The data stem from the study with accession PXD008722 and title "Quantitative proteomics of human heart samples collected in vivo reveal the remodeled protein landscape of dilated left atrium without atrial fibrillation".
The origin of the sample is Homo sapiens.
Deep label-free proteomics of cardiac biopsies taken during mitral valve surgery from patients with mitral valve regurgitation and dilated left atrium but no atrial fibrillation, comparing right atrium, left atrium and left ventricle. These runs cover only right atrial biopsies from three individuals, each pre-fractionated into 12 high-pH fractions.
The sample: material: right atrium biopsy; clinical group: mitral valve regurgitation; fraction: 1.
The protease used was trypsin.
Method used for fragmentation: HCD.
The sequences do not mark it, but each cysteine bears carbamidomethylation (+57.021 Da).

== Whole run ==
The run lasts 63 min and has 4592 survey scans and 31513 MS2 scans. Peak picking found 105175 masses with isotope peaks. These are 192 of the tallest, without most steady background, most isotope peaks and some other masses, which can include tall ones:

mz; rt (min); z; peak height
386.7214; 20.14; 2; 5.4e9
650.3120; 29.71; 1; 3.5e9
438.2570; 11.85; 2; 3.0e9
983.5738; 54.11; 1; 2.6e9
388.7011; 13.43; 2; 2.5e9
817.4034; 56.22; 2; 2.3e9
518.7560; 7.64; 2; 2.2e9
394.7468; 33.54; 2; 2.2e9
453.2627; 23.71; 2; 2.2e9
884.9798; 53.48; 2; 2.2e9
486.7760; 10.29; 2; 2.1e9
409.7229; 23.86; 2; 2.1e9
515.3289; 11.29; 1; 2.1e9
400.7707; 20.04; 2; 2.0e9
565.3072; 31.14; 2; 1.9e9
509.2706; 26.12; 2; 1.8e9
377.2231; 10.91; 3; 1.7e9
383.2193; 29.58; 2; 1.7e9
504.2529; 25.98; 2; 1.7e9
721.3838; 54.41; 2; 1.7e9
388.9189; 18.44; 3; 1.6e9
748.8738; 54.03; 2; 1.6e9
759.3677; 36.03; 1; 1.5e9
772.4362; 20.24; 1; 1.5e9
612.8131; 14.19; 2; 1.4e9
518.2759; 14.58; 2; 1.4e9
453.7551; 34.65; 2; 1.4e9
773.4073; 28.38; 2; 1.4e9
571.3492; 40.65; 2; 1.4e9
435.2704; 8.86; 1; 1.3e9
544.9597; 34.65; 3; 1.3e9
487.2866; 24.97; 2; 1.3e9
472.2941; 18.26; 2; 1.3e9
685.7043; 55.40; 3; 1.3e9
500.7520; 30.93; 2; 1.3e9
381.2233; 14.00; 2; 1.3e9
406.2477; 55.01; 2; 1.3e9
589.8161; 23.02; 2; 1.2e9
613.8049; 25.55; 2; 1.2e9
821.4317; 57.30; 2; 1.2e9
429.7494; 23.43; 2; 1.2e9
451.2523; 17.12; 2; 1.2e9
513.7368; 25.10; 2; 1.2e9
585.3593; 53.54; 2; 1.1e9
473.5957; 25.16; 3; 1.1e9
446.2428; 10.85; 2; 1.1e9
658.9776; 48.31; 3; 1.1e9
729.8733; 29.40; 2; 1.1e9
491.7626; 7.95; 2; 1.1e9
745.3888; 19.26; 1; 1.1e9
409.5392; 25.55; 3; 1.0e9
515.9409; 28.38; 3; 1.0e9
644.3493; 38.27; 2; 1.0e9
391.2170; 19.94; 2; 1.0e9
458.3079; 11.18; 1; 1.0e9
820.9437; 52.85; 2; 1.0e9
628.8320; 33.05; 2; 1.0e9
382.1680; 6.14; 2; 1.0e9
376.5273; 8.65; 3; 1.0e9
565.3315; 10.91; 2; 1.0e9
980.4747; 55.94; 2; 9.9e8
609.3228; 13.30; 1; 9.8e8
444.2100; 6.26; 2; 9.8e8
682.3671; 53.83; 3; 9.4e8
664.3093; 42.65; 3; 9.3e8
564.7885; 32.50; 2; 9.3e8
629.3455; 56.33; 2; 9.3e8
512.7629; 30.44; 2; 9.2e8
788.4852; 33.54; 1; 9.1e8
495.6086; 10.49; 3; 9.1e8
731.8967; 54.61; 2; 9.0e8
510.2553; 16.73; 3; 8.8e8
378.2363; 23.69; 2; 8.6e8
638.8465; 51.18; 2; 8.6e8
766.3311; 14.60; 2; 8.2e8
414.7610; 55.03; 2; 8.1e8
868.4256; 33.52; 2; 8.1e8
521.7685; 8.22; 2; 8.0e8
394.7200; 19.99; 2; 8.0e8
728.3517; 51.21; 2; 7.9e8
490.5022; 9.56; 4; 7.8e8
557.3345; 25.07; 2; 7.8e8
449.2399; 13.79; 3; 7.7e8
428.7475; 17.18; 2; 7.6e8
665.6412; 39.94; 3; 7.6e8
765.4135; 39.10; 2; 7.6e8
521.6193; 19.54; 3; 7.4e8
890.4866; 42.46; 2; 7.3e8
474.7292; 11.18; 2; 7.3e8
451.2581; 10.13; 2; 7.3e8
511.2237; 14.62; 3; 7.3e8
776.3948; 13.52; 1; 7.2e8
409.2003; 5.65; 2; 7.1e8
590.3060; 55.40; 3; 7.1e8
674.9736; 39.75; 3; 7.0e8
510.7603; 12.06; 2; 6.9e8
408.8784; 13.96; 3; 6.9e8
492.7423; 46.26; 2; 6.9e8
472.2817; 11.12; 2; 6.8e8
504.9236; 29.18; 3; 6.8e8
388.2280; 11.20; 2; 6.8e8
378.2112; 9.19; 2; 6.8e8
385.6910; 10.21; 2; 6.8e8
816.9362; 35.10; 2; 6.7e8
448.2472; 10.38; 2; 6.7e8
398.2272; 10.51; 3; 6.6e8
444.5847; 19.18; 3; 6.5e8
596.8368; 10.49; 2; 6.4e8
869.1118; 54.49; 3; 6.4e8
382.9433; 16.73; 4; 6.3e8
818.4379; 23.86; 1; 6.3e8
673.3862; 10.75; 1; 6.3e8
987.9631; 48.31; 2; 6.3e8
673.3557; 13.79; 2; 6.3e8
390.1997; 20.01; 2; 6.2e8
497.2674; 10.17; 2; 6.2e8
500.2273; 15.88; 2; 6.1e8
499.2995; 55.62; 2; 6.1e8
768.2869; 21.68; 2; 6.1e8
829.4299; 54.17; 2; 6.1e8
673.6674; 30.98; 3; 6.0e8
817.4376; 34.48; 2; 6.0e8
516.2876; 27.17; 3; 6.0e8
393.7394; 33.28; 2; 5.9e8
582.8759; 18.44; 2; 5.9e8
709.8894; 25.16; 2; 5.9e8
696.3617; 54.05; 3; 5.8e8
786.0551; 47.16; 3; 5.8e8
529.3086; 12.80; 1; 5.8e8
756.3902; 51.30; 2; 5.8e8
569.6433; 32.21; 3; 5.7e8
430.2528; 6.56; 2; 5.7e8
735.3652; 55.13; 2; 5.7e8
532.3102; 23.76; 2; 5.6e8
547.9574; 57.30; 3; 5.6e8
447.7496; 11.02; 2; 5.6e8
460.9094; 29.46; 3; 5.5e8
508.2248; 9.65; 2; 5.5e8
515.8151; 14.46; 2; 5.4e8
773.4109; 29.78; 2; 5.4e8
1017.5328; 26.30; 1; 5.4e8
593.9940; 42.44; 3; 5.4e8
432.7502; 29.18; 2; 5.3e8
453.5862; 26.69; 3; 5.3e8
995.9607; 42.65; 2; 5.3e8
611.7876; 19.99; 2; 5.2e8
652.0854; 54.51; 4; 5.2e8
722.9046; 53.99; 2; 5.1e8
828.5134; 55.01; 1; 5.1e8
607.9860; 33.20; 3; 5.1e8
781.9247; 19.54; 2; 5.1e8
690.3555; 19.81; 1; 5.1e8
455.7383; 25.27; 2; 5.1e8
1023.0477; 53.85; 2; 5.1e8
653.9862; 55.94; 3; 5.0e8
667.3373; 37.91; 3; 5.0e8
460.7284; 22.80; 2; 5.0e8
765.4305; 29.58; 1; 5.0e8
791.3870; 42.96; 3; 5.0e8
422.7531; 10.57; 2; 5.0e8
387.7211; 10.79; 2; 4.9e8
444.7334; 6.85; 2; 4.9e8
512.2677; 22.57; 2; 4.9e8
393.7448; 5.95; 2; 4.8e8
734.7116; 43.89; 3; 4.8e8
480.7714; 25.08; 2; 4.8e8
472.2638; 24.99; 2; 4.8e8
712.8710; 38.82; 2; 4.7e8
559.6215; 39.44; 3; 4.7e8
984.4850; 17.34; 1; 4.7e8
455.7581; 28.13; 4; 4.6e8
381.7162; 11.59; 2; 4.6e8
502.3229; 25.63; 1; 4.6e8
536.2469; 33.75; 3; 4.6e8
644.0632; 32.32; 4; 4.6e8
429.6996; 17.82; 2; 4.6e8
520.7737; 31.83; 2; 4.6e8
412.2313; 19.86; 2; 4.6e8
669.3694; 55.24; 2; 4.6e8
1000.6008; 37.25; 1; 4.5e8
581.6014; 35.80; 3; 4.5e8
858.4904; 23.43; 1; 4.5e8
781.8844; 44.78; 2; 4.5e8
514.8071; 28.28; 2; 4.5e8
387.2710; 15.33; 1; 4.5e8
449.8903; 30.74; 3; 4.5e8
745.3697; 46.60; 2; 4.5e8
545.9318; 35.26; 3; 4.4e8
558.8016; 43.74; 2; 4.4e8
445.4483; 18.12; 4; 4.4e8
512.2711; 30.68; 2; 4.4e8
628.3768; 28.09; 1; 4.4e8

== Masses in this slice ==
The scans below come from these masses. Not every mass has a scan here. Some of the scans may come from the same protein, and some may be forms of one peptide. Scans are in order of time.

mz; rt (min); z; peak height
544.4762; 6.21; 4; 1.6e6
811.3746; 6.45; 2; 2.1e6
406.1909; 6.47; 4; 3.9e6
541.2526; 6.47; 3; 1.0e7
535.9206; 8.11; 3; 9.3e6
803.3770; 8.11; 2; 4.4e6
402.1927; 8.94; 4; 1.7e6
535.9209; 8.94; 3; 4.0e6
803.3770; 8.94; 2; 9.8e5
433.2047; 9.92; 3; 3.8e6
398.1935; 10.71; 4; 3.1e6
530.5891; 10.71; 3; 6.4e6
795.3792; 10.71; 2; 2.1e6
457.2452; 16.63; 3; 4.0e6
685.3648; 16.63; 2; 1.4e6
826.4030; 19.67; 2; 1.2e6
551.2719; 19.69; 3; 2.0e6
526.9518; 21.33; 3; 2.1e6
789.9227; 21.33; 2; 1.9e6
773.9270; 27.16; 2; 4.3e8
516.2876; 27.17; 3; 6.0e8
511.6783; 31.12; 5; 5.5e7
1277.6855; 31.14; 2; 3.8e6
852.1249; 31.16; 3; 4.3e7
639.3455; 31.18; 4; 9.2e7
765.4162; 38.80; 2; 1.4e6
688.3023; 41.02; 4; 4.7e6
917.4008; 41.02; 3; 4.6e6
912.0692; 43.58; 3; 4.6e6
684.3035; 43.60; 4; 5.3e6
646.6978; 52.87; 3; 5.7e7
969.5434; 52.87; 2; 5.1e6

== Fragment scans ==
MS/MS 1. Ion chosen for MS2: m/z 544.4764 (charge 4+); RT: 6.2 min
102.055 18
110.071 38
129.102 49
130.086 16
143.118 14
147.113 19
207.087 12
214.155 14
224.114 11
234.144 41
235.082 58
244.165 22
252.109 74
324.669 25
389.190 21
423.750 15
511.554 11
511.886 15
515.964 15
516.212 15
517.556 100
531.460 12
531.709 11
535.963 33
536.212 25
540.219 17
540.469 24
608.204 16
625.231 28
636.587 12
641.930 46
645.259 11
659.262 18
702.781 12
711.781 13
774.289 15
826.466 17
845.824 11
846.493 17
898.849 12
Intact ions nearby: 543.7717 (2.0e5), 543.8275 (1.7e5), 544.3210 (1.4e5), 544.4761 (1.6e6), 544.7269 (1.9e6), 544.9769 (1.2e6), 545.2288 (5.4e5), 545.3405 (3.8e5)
Peptide call: NHSGNDERDEEDEERESK [very likely, 90%]
Marked peaks:
- 147.113: y1
- 234.144: y2
- 324.669: y5(2+)
- 389.190: y6(2+)
- 517.556: y12(3+)
- 641.930: y16(3+)
- 515.964: y17(4+)
- 252.109: b2
- 625.231: b6
- 129.102: y1-H2O
- 130.086: y1-NH3
- 235.082: b2-NH3
- 608.204: b6-NH3
- 224.114: a2
- 540.219: p-NH3(4+)
- 102.055: E immonium
- 110.071: H immonium
- 516.212: y17(4+) 13C
- 540.469: p-NH3(4+) 13C

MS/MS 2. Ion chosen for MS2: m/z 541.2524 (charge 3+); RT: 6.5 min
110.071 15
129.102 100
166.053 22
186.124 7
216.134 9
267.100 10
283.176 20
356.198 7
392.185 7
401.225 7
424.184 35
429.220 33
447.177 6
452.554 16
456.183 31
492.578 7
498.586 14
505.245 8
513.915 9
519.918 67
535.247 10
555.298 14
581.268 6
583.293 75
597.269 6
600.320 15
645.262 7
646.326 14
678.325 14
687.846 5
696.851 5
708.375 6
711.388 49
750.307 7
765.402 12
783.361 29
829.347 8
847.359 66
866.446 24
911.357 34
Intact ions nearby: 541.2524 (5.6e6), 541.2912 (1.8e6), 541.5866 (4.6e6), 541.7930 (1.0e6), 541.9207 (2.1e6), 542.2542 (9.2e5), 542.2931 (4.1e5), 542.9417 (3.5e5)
Peptide call: GRNTPGKPM(+15.99)REDTM(+15.99) [very likely, 90%]
Marked peaks:
- 166.053: y1
- 267.100: y2
- 911.357: y7
- 456.183: y7(2+)
- 597.269: y10(2+)
- 429.220: b4
- 583.293: b6
- 711.388: b7
- 356.198: b7(2+)
- 678.325: b12(2+)
- 750.307: y6-CH4SO
- 847.359: y7-CH4SO
- 424.184: y7-CH4SO(2+)
- 447.177: y7-H2O(2+)
- 401.225: a4
- 555.298: a6
- 519.918: p-CH4SO(3+)
- 535.247: p-H2O(3+)
- 283.176: PGK internal
- 645.262: PM(+15.99)RED internal

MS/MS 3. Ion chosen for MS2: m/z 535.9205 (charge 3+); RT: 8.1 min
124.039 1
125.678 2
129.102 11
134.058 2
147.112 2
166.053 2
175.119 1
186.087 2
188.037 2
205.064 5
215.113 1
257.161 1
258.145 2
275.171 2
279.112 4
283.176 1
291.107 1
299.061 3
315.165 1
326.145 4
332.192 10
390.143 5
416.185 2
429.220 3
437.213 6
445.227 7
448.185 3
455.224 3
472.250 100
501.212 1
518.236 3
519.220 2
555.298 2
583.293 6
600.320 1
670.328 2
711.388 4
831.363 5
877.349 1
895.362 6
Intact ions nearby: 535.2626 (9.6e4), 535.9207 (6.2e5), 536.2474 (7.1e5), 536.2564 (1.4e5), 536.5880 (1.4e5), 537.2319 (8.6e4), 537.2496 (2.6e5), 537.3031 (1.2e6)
Compared with scan 2, this peptide measures about 16.00 Da lighter. Shared peaks include scan 2's b4, b6, b7 and y1. Moved by the same mass, divided by the ion's charge: that scan's b12(2+) to 670.328, y7 to 895.362, y7(2+) to 448.185.
Peptide call: GRNTPGKPMREDTM(+15.99) [very likely, 85%] / other [long shot, 15%]
Marked peaks:
- 166.053: y1
- 895.362: y7
- 448.185: y7(2+)
- 429.220: b4
- 215.113: b4(2+)
- 583.293: b6
- 711.388: b7
- 670.328: b12(2+)
- 831.363: y7-CH4SO
- 877.349: y7-H2O
- 416.185: y7-CH4SO(2+)
- 555.298: a6

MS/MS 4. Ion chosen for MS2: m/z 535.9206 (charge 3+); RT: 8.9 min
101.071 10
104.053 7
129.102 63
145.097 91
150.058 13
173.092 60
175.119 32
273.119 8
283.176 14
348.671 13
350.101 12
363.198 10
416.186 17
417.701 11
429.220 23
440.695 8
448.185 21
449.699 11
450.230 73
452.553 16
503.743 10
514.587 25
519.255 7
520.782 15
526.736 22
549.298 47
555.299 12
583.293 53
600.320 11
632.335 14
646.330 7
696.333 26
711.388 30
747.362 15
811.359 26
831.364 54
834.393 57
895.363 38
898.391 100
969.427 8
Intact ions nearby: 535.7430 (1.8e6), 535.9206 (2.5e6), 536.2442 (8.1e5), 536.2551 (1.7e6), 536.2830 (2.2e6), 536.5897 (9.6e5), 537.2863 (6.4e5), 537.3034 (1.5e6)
Same precursor as scan 3. A modification may sit on another residue here, which would move the fragments between the two sites. Shared peaks include scan 3's b4, b6, b7, y7 and y7(2+).
Peptide call: GRNTPGKPM(+15.99)REDTM [very likely, 90%]
Marked peaks:
- 150.058: y1
- 895.363: y7
- 448.185: y7(2+)
- 429.220: b4
- 583.293: b6
- 711.388: b7
- 831.364: y7-CH4SO
- 416.186: y7-CH4SO(2+)
- 555.299: a6
- 514.587: p-CH4SO(3+)
- 104.053: M immonium
Another precursor seems to contribute: TASDM(+15.99)VSTSR/2 at m/z 535.74, with b2 173.092, y1 175.119, y3 363.198, y4 450.230, y5 549.298, y6 696.333, y7 811.359, y8 898.391, y9 969.427

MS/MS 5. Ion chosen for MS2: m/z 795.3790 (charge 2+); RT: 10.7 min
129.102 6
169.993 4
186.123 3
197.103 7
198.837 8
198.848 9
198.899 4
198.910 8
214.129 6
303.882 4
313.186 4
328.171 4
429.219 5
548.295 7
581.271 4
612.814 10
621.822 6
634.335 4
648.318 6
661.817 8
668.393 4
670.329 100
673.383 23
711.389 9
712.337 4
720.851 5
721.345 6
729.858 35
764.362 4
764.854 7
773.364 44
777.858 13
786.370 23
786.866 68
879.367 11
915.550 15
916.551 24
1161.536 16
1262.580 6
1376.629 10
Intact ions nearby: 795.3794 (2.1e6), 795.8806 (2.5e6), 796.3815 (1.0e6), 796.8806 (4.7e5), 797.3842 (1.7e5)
Compared with scan 3, this peptide measures about 16.00 Da lighter. The peaks in common include that scan's b4, b7 and b12(2+). Moved by the same mass: scan 3's y7 to 879.367.
Peptide call: GRNTPGKPMREDTM [near certain, 99%]
Marked peaks:
- 879.367: y7
- 1161.536: y10
- 581.271: y10(2+)
- 1262.580: y11
- 1376.629: y12
- 214.129: b2
- 328.171: b3
- 429.219: b4
- 711.389: b7
- 548.295: b10(2+)
- 612.814: b11(2+)
- 670.329: b12(2+)
- 720.851: b13(2+)
- 197.103: b2-NH3
- 661.817: b12-NH3(2+)
- 712.337: b13-NH3(2+)
- 786.370: p-H2O(2+)
- 786.866: p-NH3(2+)
- 186.123: GK internal

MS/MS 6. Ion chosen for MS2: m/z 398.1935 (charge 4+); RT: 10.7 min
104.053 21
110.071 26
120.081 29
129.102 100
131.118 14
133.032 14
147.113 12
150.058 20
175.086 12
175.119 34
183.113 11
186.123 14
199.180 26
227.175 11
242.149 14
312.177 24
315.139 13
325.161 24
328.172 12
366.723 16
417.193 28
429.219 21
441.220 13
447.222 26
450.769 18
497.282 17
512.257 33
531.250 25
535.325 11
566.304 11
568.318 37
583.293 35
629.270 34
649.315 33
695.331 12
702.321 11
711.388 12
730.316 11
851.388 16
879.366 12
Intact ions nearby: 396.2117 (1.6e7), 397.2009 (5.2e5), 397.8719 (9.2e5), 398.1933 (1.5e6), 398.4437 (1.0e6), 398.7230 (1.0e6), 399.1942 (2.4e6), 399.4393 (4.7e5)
Same neutral mass as scan 5, in a different charge state and at about the same time. The peaks in common include that scan's b3, b4, b7 and y7.
Peptide call: GRNTPGKPMREDTM [very likely, 90%]
Marked peaks:
- 150.058: y1
- 879.366: y7
- 328.172: b3
- 429.219: b4
- 583.293: b6
- 711.388: b7
- 447.222: b12(3+)
- 104.053: M immonium

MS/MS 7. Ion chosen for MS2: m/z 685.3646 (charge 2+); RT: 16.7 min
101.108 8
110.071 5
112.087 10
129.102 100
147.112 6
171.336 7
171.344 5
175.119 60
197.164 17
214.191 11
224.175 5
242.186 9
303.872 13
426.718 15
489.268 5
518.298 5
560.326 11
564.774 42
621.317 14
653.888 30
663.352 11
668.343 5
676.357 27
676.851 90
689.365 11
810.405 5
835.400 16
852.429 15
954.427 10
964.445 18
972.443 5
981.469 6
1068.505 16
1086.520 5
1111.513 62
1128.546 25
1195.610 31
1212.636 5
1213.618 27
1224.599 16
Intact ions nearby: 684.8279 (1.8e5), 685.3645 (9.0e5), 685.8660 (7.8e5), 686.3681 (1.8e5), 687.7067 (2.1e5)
Peptide call: KIFEYETQRR [near certain, 99%]
Marked peaks:
- 175.119: y1
- 560.326: y4
- 689.365: y5
- 852.429: y6
- 426.718: y6(2+)
- 981.469: y7
- 1128.546: y8
- 564.774: y8(2+)
- 621.317: y9(2+)
- 242.186: b2
- 518.298: b4
- 810.405: b6
- 1195.610: b9
- 835.400: y6-NH3
- 964.445: y7-NH3
- 1111.513: y8-NH3
- 1224.599: y9-NH3
- 224.175: b2-H2O
- 663.352: b5-H2O
- 101.108: a1
- 214.191: a2
- 676.357: p-H2O(2+)
- 676.851: p-NH3(2+)
- 112.087: R-NH3 immonium

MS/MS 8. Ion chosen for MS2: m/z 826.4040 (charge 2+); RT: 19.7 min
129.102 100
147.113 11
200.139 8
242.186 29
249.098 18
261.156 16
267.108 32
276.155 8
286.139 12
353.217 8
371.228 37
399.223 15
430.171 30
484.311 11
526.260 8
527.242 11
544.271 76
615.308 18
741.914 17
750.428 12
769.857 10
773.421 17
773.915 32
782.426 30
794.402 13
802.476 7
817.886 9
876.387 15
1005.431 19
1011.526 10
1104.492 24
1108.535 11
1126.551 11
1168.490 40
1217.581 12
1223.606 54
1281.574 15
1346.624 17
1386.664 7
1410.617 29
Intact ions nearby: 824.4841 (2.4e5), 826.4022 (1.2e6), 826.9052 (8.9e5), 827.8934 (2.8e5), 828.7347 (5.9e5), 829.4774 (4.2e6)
Peptide call: LKEIYENM(+15.99)APGENK [near certain, 99%]
Marked peaks:
- 147.113: y1
- 261.156: y2
- 544.271: y5
- 615.308: y6
- 876.387: y8
- 1005.431: y9
- 1168.490: y10
- 1281.574: y11
- 1410.617: y12
- 769.857: y13(2+)
- 242.186: b2
- 371.228: b3
- 484.311: b4
- 1108.535: b9
- 129.102: y1-H2O
- 526.260: y5-H2O
- 527.242: y5-NH3
- 1104.492: y10-CH4SO
- 1217.581: y11-CH4SO
- 1346.624: y12-CH4SO
- 353.217: b3-H2O
- 794.402: p-CH4SO(2+)
- 817.886: p-NH3(2+)
- 430.171: NM(+15.99)AP internal

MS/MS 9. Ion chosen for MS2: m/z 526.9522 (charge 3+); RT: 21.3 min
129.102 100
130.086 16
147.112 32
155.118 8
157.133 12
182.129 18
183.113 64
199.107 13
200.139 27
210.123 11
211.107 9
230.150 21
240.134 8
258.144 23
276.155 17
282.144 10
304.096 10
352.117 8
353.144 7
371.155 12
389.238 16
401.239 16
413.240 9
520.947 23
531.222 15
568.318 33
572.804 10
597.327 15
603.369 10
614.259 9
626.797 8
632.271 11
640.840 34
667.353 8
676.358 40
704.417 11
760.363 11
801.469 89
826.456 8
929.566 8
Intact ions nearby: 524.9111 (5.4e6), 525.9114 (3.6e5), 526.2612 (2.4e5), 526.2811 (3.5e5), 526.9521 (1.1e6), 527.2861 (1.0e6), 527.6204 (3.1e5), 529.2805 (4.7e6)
Peptide call: QVASM(+31.99)TKPTTIIEK [very likely, 90%]
Marked peaks:
- 147.112: y1
- 276.155: y2
- 389.238: y3
- 603.369: y5
- 704.417: y6
- 801.469: y7
- 401.239: y7(2+)
- 929.566: y8
- 597.327: y10(2+)
- 640.840: y11(2+)
- 676.358: y12(2+)
- 129.102: y1-H2O
- 130.086: y1-NH3
- 258.144: y2-H2O
- 667.353: y12-H2O(2+)
- 210.123: b2-H2O
- 211.107: b2-NH3
- 282.144: b3-NH3
- 531.222: b5-H2O
- 632.271: b6-H2O
- 760.363: b7-H2O
- 200.139: a2
- 520.947: p-H2O(3+)
- 199.107: PT internal
- 230.150: TK internal
- 352.117: SM(+31.99)T internal
- 413.240: PTTI internal

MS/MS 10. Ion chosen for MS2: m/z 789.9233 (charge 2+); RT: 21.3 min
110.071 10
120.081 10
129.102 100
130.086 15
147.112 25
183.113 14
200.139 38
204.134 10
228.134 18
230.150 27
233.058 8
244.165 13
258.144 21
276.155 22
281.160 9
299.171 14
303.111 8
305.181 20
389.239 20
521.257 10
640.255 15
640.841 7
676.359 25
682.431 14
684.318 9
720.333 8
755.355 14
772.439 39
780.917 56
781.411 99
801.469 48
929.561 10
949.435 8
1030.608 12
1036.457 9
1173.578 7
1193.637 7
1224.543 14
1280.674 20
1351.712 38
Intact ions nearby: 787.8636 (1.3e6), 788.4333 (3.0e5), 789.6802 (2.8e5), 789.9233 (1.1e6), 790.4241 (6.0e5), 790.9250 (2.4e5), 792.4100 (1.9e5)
Same neutral mass as scan 9, at another charge and at about the same time. Recurring here: that scan's y1, y2, y3, y7, y8, y11(2+) and y12(2+).
Peptide call: QVASM(+31.99)TKPTTIIEK [very likely, 90%]
Marked peaks:
- 147.112: y1
- 276.155: y2
- 389.239: y3
- 801.469: y7
- 929.561: y8
- 1030.608: y9
- 1193.637: y10
- 1280.674: y11
- 640.841: y11(2+)
- 1351.712: y12
- 676.359: y12(2+)
- 228.134: b2
- 299.171: b3
- 129.102: y1-H2O
- 130.086: y1-NH3
- 258.144: y2-H2O
- 281.160: b3-H2O
- 1173.578: b11-NH3
- 200.139: a2
- 780.917: p-H2O(2+)
- 781.411: p-NH3(2+)
- 230.150: TK internal

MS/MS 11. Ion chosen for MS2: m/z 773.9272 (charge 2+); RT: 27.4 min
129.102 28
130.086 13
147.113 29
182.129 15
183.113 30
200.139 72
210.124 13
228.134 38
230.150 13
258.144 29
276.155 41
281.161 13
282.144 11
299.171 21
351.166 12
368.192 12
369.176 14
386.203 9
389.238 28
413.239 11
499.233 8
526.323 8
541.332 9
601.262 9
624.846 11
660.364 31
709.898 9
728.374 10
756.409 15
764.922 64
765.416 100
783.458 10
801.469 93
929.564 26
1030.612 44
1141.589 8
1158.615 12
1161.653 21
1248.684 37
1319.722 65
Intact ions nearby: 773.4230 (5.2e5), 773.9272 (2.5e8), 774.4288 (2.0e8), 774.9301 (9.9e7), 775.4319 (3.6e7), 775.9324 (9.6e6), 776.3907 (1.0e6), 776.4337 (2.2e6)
Compared with scan 10, this peptide measures about 31.99 Da lighter. The peaks in common include scan 10's b2, b3, y1, y2, y3, y7, y8 and y9. Shifted by that mass, divided by the ion's charge: that scan's y10 to 1161.653, y11 to 1248.684, y11(2+) to 624.846, y12 to 1319.722, y12(2+) to 660.364.
Peptide call: QVASMTKPTTIIEK [near certain, 99%]
Marked peaks:
- 147.113: y1
- 276.155: y2
- 389.238: y3
- 801.469: y7
- 929.564: y8
- 1030.612: y9
- 1161.653: y10
- 1248.684: y11
- 624.846: y11(2+)
- 1319.722: y12
- 660.364: y12(2+)
- 709.898: y13(2+)
- 228.134: b2
- 299.171: b3
- 386.203: b4
- 1158.615: b11
- 129.102: y1-H2O
- 130.086: y1-NH3
- 258.144: y2-H2O
- 783.458: y7-H2O
- 210.124: b2-H2O
- 281.161: b3-H2O
- 282.144: b3-NH3
- 368.192: b4-H2O
- 369.176: b4-NH3
- 499.233: b5-H2O
- 601.262: b6-NH3
- 728.374: b7-H2O
- 1141.589: b11-NH3
- 200.139: a2
- 764.922: p-H2O(2+)
- 765.416: p-NH3(2+)
- 230.150: TK internal
- 413.239: PTTI internal
- 526.323: PTTII internal

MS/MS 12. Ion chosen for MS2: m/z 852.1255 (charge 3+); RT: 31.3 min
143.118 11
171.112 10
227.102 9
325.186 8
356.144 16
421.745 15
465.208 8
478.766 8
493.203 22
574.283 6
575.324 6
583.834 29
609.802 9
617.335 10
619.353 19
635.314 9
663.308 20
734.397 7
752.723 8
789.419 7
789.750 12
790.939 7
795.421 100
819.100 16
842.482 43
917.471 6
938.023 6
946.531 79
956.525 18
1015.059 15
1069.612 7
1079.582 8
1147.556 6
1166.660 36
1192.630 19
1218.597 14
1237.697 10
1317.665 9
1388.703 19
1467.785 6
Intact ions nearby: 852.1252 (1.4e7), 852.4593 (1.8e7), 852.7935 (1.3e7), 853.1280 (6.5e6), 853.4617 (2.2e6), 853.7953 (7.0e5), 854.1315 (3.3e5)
Peptide call: VAPEEHPTLLTEAPLNPKANREK [near certain, 99%]
Marked peaks:
- 617.335: y5
- 842.482: y7
- 421.745: y7(2+)
- 956.525: y8
- 478.766: y8(2+)
- 1069.612: y9
- 1166.660: y10
- 583.834: y10(2+)
- 1237.697: y11
- 619.353: y11(2+)
- 1467.785: y13
- 734.397: y13(2+)
- 790.939: y14(2+)
- 946.531: y17(2+)
- 1015.059: y18(2+)
- 1079.582: y19(2+)
- 1192.630: y21(2+)
- 795.421: y21(3+)
- 819.100: y22(3+)
- 171.112: b2
- 663.308: b6
- 1317.665: b12
- 1388.703: b13
- 575.324: y10-NH3(2+)
- 938.023: y17-NH3(2+)
- 143.118: a2
- 635.314: a6
- 227.102: PE internal
- 325.186: PLN internal
- 356.144: PEE internal
- 465.208: EHPT internal
- 493.203: PEEH internal

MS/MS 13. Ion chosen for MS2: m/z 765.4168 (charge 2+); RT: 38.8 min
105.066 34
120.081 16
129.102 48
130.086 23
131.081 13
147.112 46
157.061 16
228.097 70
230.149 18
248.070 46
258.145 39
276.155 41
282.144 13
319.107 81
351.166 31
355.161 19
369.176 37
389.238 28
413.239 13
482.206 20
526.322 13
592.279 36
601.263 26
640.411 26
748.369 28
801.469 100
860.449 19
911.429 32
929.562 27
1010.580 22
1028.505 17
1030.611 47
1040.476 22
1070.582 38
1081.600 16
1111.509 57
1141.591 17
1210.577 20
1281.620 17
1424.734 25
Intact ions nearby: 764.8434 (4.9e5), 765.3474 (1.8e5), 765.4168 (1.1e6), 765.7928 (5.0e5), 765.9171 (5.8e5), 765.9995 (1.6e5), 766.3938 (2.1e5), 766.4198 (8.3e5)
Against scan 11, this peptide measures about 17.02 Da lighter. Recurring here: scan 11's y1, y2, y3, y7, y8 and y9. Shifted by that mass: that scan's b3 to 282.144, b4 to 369.176, b11 to 1141.591.
Peptide call: (-17.03)-QVASMTKPTTIIEK [near certain, 99%]
Marked peaks:
- 147.112: y1
- 276.155: y2
- 389.238: y3
- 801.469: y7
- 929.562: y8
- 1030.611: y9
- 282.144: b3
- 369.176: b4
- 601.263: b6
- 1028.505: b10
- 1141.591: b11
- 129.102: y1-H2O
- 130.086: y1-NH3
- 258.145: y2-H2O
- 351.166: b4-H2O
- 482.206: b5-H2O
- 230.149: TK internal
- 413.239: PTTI internal
- 526.322: PTTII internal

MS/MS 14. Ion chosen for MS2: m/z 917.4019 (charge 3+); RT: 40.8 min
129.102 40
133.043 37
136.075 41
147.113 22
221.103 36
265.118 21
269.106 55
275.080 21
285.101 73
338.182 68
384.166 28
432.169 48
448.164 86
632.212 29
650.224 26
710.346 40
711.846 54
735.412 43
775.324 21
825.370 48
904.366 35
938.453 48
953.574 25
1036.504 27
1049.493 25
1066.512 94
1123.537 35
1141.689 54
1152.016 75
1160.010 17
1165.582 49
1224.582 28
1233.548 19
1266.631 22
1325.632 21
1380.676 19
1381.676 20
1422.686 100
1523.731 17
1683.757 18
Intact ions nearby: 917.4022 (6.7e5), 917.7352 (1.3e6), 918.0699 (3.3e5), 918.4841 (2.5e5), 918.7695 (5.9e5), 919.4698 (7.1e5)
Peptide call: M(+15.99)HYPMVEYCTPTTSGEDVRDFAK [very likely, 95%]
Marked peaks:
- 147.113: y1
- 735.412: y6
- 1036.504: y9
- 1123.537: y10
- 1224.582: y11
- 1325.632: y12
- 1422.686: y13
- 711.846: y13(2+)
- 1523.731: y14
- 1683.757: y15
- 1152.016: y20(2+)
- 1233.548: y21(2+)
- 285.101: b2
- 448.164: b3
- 775.324: b6
- 904.366: b7
- 129.102: y1-H2O
- 221.103: b2-CH4SO
- 384.166: b3-CH4SO
- 133.043: C(cam) immonium
- 136.075: Y immonium

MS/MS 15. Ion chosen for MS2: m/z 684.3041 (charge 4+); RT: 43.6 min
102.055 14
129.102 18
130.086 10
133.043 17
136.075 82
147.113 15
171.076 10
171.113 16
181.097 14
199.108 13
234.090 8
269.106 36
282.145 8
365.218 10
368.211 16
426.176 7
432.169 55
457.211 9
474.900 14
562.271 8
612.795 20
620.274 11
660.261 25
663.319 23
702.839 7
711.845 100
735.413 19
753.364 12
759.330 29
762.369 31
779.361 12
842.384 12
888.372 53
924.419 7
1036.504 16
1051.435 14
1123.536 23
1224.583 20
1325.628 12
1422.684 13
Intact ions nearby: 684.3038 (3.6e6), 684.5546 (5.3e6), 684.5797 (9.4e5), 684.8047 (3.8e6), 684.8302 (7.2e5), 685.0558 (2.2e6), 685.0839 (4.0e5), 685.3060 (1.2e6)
Compared with scan 14, this peptide measures about 16.00 Da lighter. Shared peaks include scan 14's y1, y6, y9, y10, y11, y12, y13 and y13(2+). Shifted by that mass: that scan's b2 to 269.106, b3 to 432.169, b6 to 759.330, b7 to 888.372.
Peptide call: MHYPMVEYCTPTTSGEDVRDFAK [near certain, 99%]
Marked peaks:
- 147.113: y1
- 365.218: y3
- 735.413: y6
- 368.211: y6(2+)
- 1036.504: y9
- 1123.536: y10
- 562.271: y10(2+)
- 1224.583: y11
- 612.795: y11(2+)
- 1325.628: y12
- 663.319: y12(2+)
- 1422.684: y13
- 711.845: y13(2+)
- 474.900: y13(3+)
- 762.369: y14(2+)
- 842.384: y15(2+)
- 269.106: b2
- 432.169: b3
- 660.261: b5
- 759.330: b6
- 888.372: b7
- 1051.435: b8
- 129.102: y1-H2O
- 130.086: y1-NH3
- 702.839: y13-H2O(2+)
- 753.364: y14-H2O(2+)
- 171.113: TP-CO internal
- 181.097: TP-H2O internal
- 199.108: TP internal
- 457.211: PMVE internal
- 620.274: PMVEY internal
- 102.055: E immonium
- 133.043: C(cam) immonium
- 136.075: Y immonium

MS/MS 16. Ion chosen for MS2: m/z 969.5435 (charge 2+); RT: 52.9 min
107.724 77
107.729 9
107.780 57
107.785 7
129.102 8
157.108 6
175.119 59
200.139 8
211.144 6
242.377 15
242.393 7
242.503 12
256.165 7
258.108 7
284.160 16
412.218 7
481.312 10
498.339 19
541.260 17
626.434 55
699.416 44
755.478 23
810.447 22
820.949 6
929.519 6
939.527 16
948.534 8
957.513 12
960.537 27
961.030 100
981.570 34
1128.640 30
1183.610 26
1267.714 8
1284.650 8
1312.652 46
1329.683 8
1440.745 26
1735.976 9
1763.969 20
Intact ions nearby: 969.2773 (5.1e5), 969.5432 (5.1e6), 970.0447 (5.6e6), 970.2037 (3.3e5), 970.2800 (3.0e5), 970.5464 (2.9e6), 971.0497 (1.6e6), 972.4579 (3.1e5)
Peptide call: (+42.01)-AGLQELRFPEEKPLLR [near certain, 99%]
Marked peaks:
- 175.119: y1
- 498.339: y4
- 626.434: y5
- 755.478: y6
- 981.570: y8
- 1128.640: y9
- 699.416: y11(2+)
- 284.160: b3
- 412.218: b4
- 541.260: b5
- 810.447: b7
- 957.513: b8
- 1183.610: b10
- 1312.652: b11
- 1440.745: b12
- 1763.969: b15
- 157.108: y1-H2O
- 481.312: y4-NH3
- 1267.714: y10-NH3
- 256.165: a3
- 929.519: a8
- 1284.650: a11
- 1735.976: a15
- 960.537: p-H2O(2+)
- 961.030: p-NH3(2+)
- 211.144: PL internal
- 258.108: QE internal

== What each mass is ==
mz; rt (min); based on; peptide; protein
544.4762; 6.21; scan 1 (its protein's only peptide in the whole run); NHSGNDERDEEDEERESK; PHF6 (rests on one peptide)
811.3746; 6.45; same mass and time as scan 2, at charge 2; GRNTPGKPM(+15.99)REDTM(+15.99); DMD
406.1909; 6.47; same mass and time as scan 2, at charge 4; GRNTPGKPM(+15.99)REDTM(+15.99); DMD
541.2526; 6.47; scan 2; GRNTPGKPM(+15.99)REDTM(+15.99); DMD
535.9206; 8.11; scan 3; GRNTPGKPMREDTM(+15.99); DMD
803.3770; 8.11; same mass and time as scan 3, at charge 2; GRNTPGKPMREDTM(+15.99); DMD
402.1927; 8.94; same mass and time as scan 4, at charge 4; GRNTPGKPM(+15.99)REDTM; DMD
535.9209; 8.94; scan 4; GRNTPGKPM(+15.99)REDTM; DMD
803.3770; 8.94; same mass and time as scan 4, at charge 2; GRNTPGKPM(+15.99)REDTM; DMD
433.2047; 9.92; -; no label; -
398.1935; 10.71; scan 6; GRNTPGKPMREDTM; DMD
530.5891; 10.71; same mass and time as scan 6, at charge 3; GRNTPGKPMREDTM; DMD
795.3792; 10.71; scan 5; GRNTPGKPMREDTM; DMD
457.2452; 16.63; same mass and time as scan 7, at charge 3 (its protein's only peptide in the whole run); KIFEYETQRR; EMD (rests on one peptide)
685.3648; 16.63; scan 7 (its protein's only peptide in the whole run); KIFEYETQRR; EMD (rests on one peptide)
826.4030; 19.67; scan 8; LKEIYENM(+15.99)APGENK; PSMD2
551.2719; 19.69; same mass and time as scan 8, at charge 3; LKEIYENM(+15.99)APGENK; PSMD2
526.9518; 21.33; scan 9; QVASM(+31.99)TKPTTIIEK; FABP3
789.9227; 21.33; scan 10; QVASM(+31.99)TKPTTIIEK; FABP3
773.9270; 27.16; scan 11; QVASMTKPTTIIEK; FABP3
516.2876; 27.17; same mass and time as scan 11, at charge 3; QVASMTKPTTIIEK; FABP3
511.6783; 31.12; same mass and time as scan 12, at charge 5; VAPEEHPTLLTEAPLNPKANREK; ACTA2 (or a close relative)
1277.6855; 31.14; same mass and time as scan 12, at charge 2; VAPEEHPTLLTEAPLNPKANREK; ACTA2 (or a close relative)
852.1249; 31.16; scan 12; VAPEEHPTLLTEAPLNPKANREK; ACTA2 (or a close relative)
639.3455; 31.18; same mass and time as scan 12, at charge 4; VAPEEHPTLLTEAPLNPKANREK; ACTA2 (or a close relative)
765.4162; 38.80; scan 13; (-17.03)-QVASMTKPTTIIEK; FABP3
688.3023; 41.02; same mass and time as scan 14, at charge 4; M(+15.99)HYPMVEYCTPTTSGEDVRDFAK; DMD
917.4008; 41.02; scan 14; M(+15.99)HYPMVEYCTPTTSGEDVRDFAK; DMD
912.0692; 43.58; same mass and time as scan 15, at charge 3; MHYPMVEYCTPTTSGEDVRDFAK; DMD
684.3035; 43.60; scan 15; MHYPMVEYCTPTTSGEDVRDFAK; DMD
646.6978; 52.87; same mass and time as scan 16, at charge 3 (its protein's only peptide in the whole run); (+42.01)-AGLQELRFPEEKPLLR; NDRG4 (or a close relative) (rests on one peptide)
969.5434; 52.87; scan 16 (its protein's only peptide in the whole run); (+42.01)-AGLQELRFPEEKPLLR; NDRG4 (or a close relative) (rests on one peptide)

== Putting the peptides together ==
- Scans 2, 3, 4, 5, 6, 14 and 15: 2 peptides of Dystrophin (DMD, P11532). These scans cover residues 3352-3374 and 3672-3685 of its 3685 residues.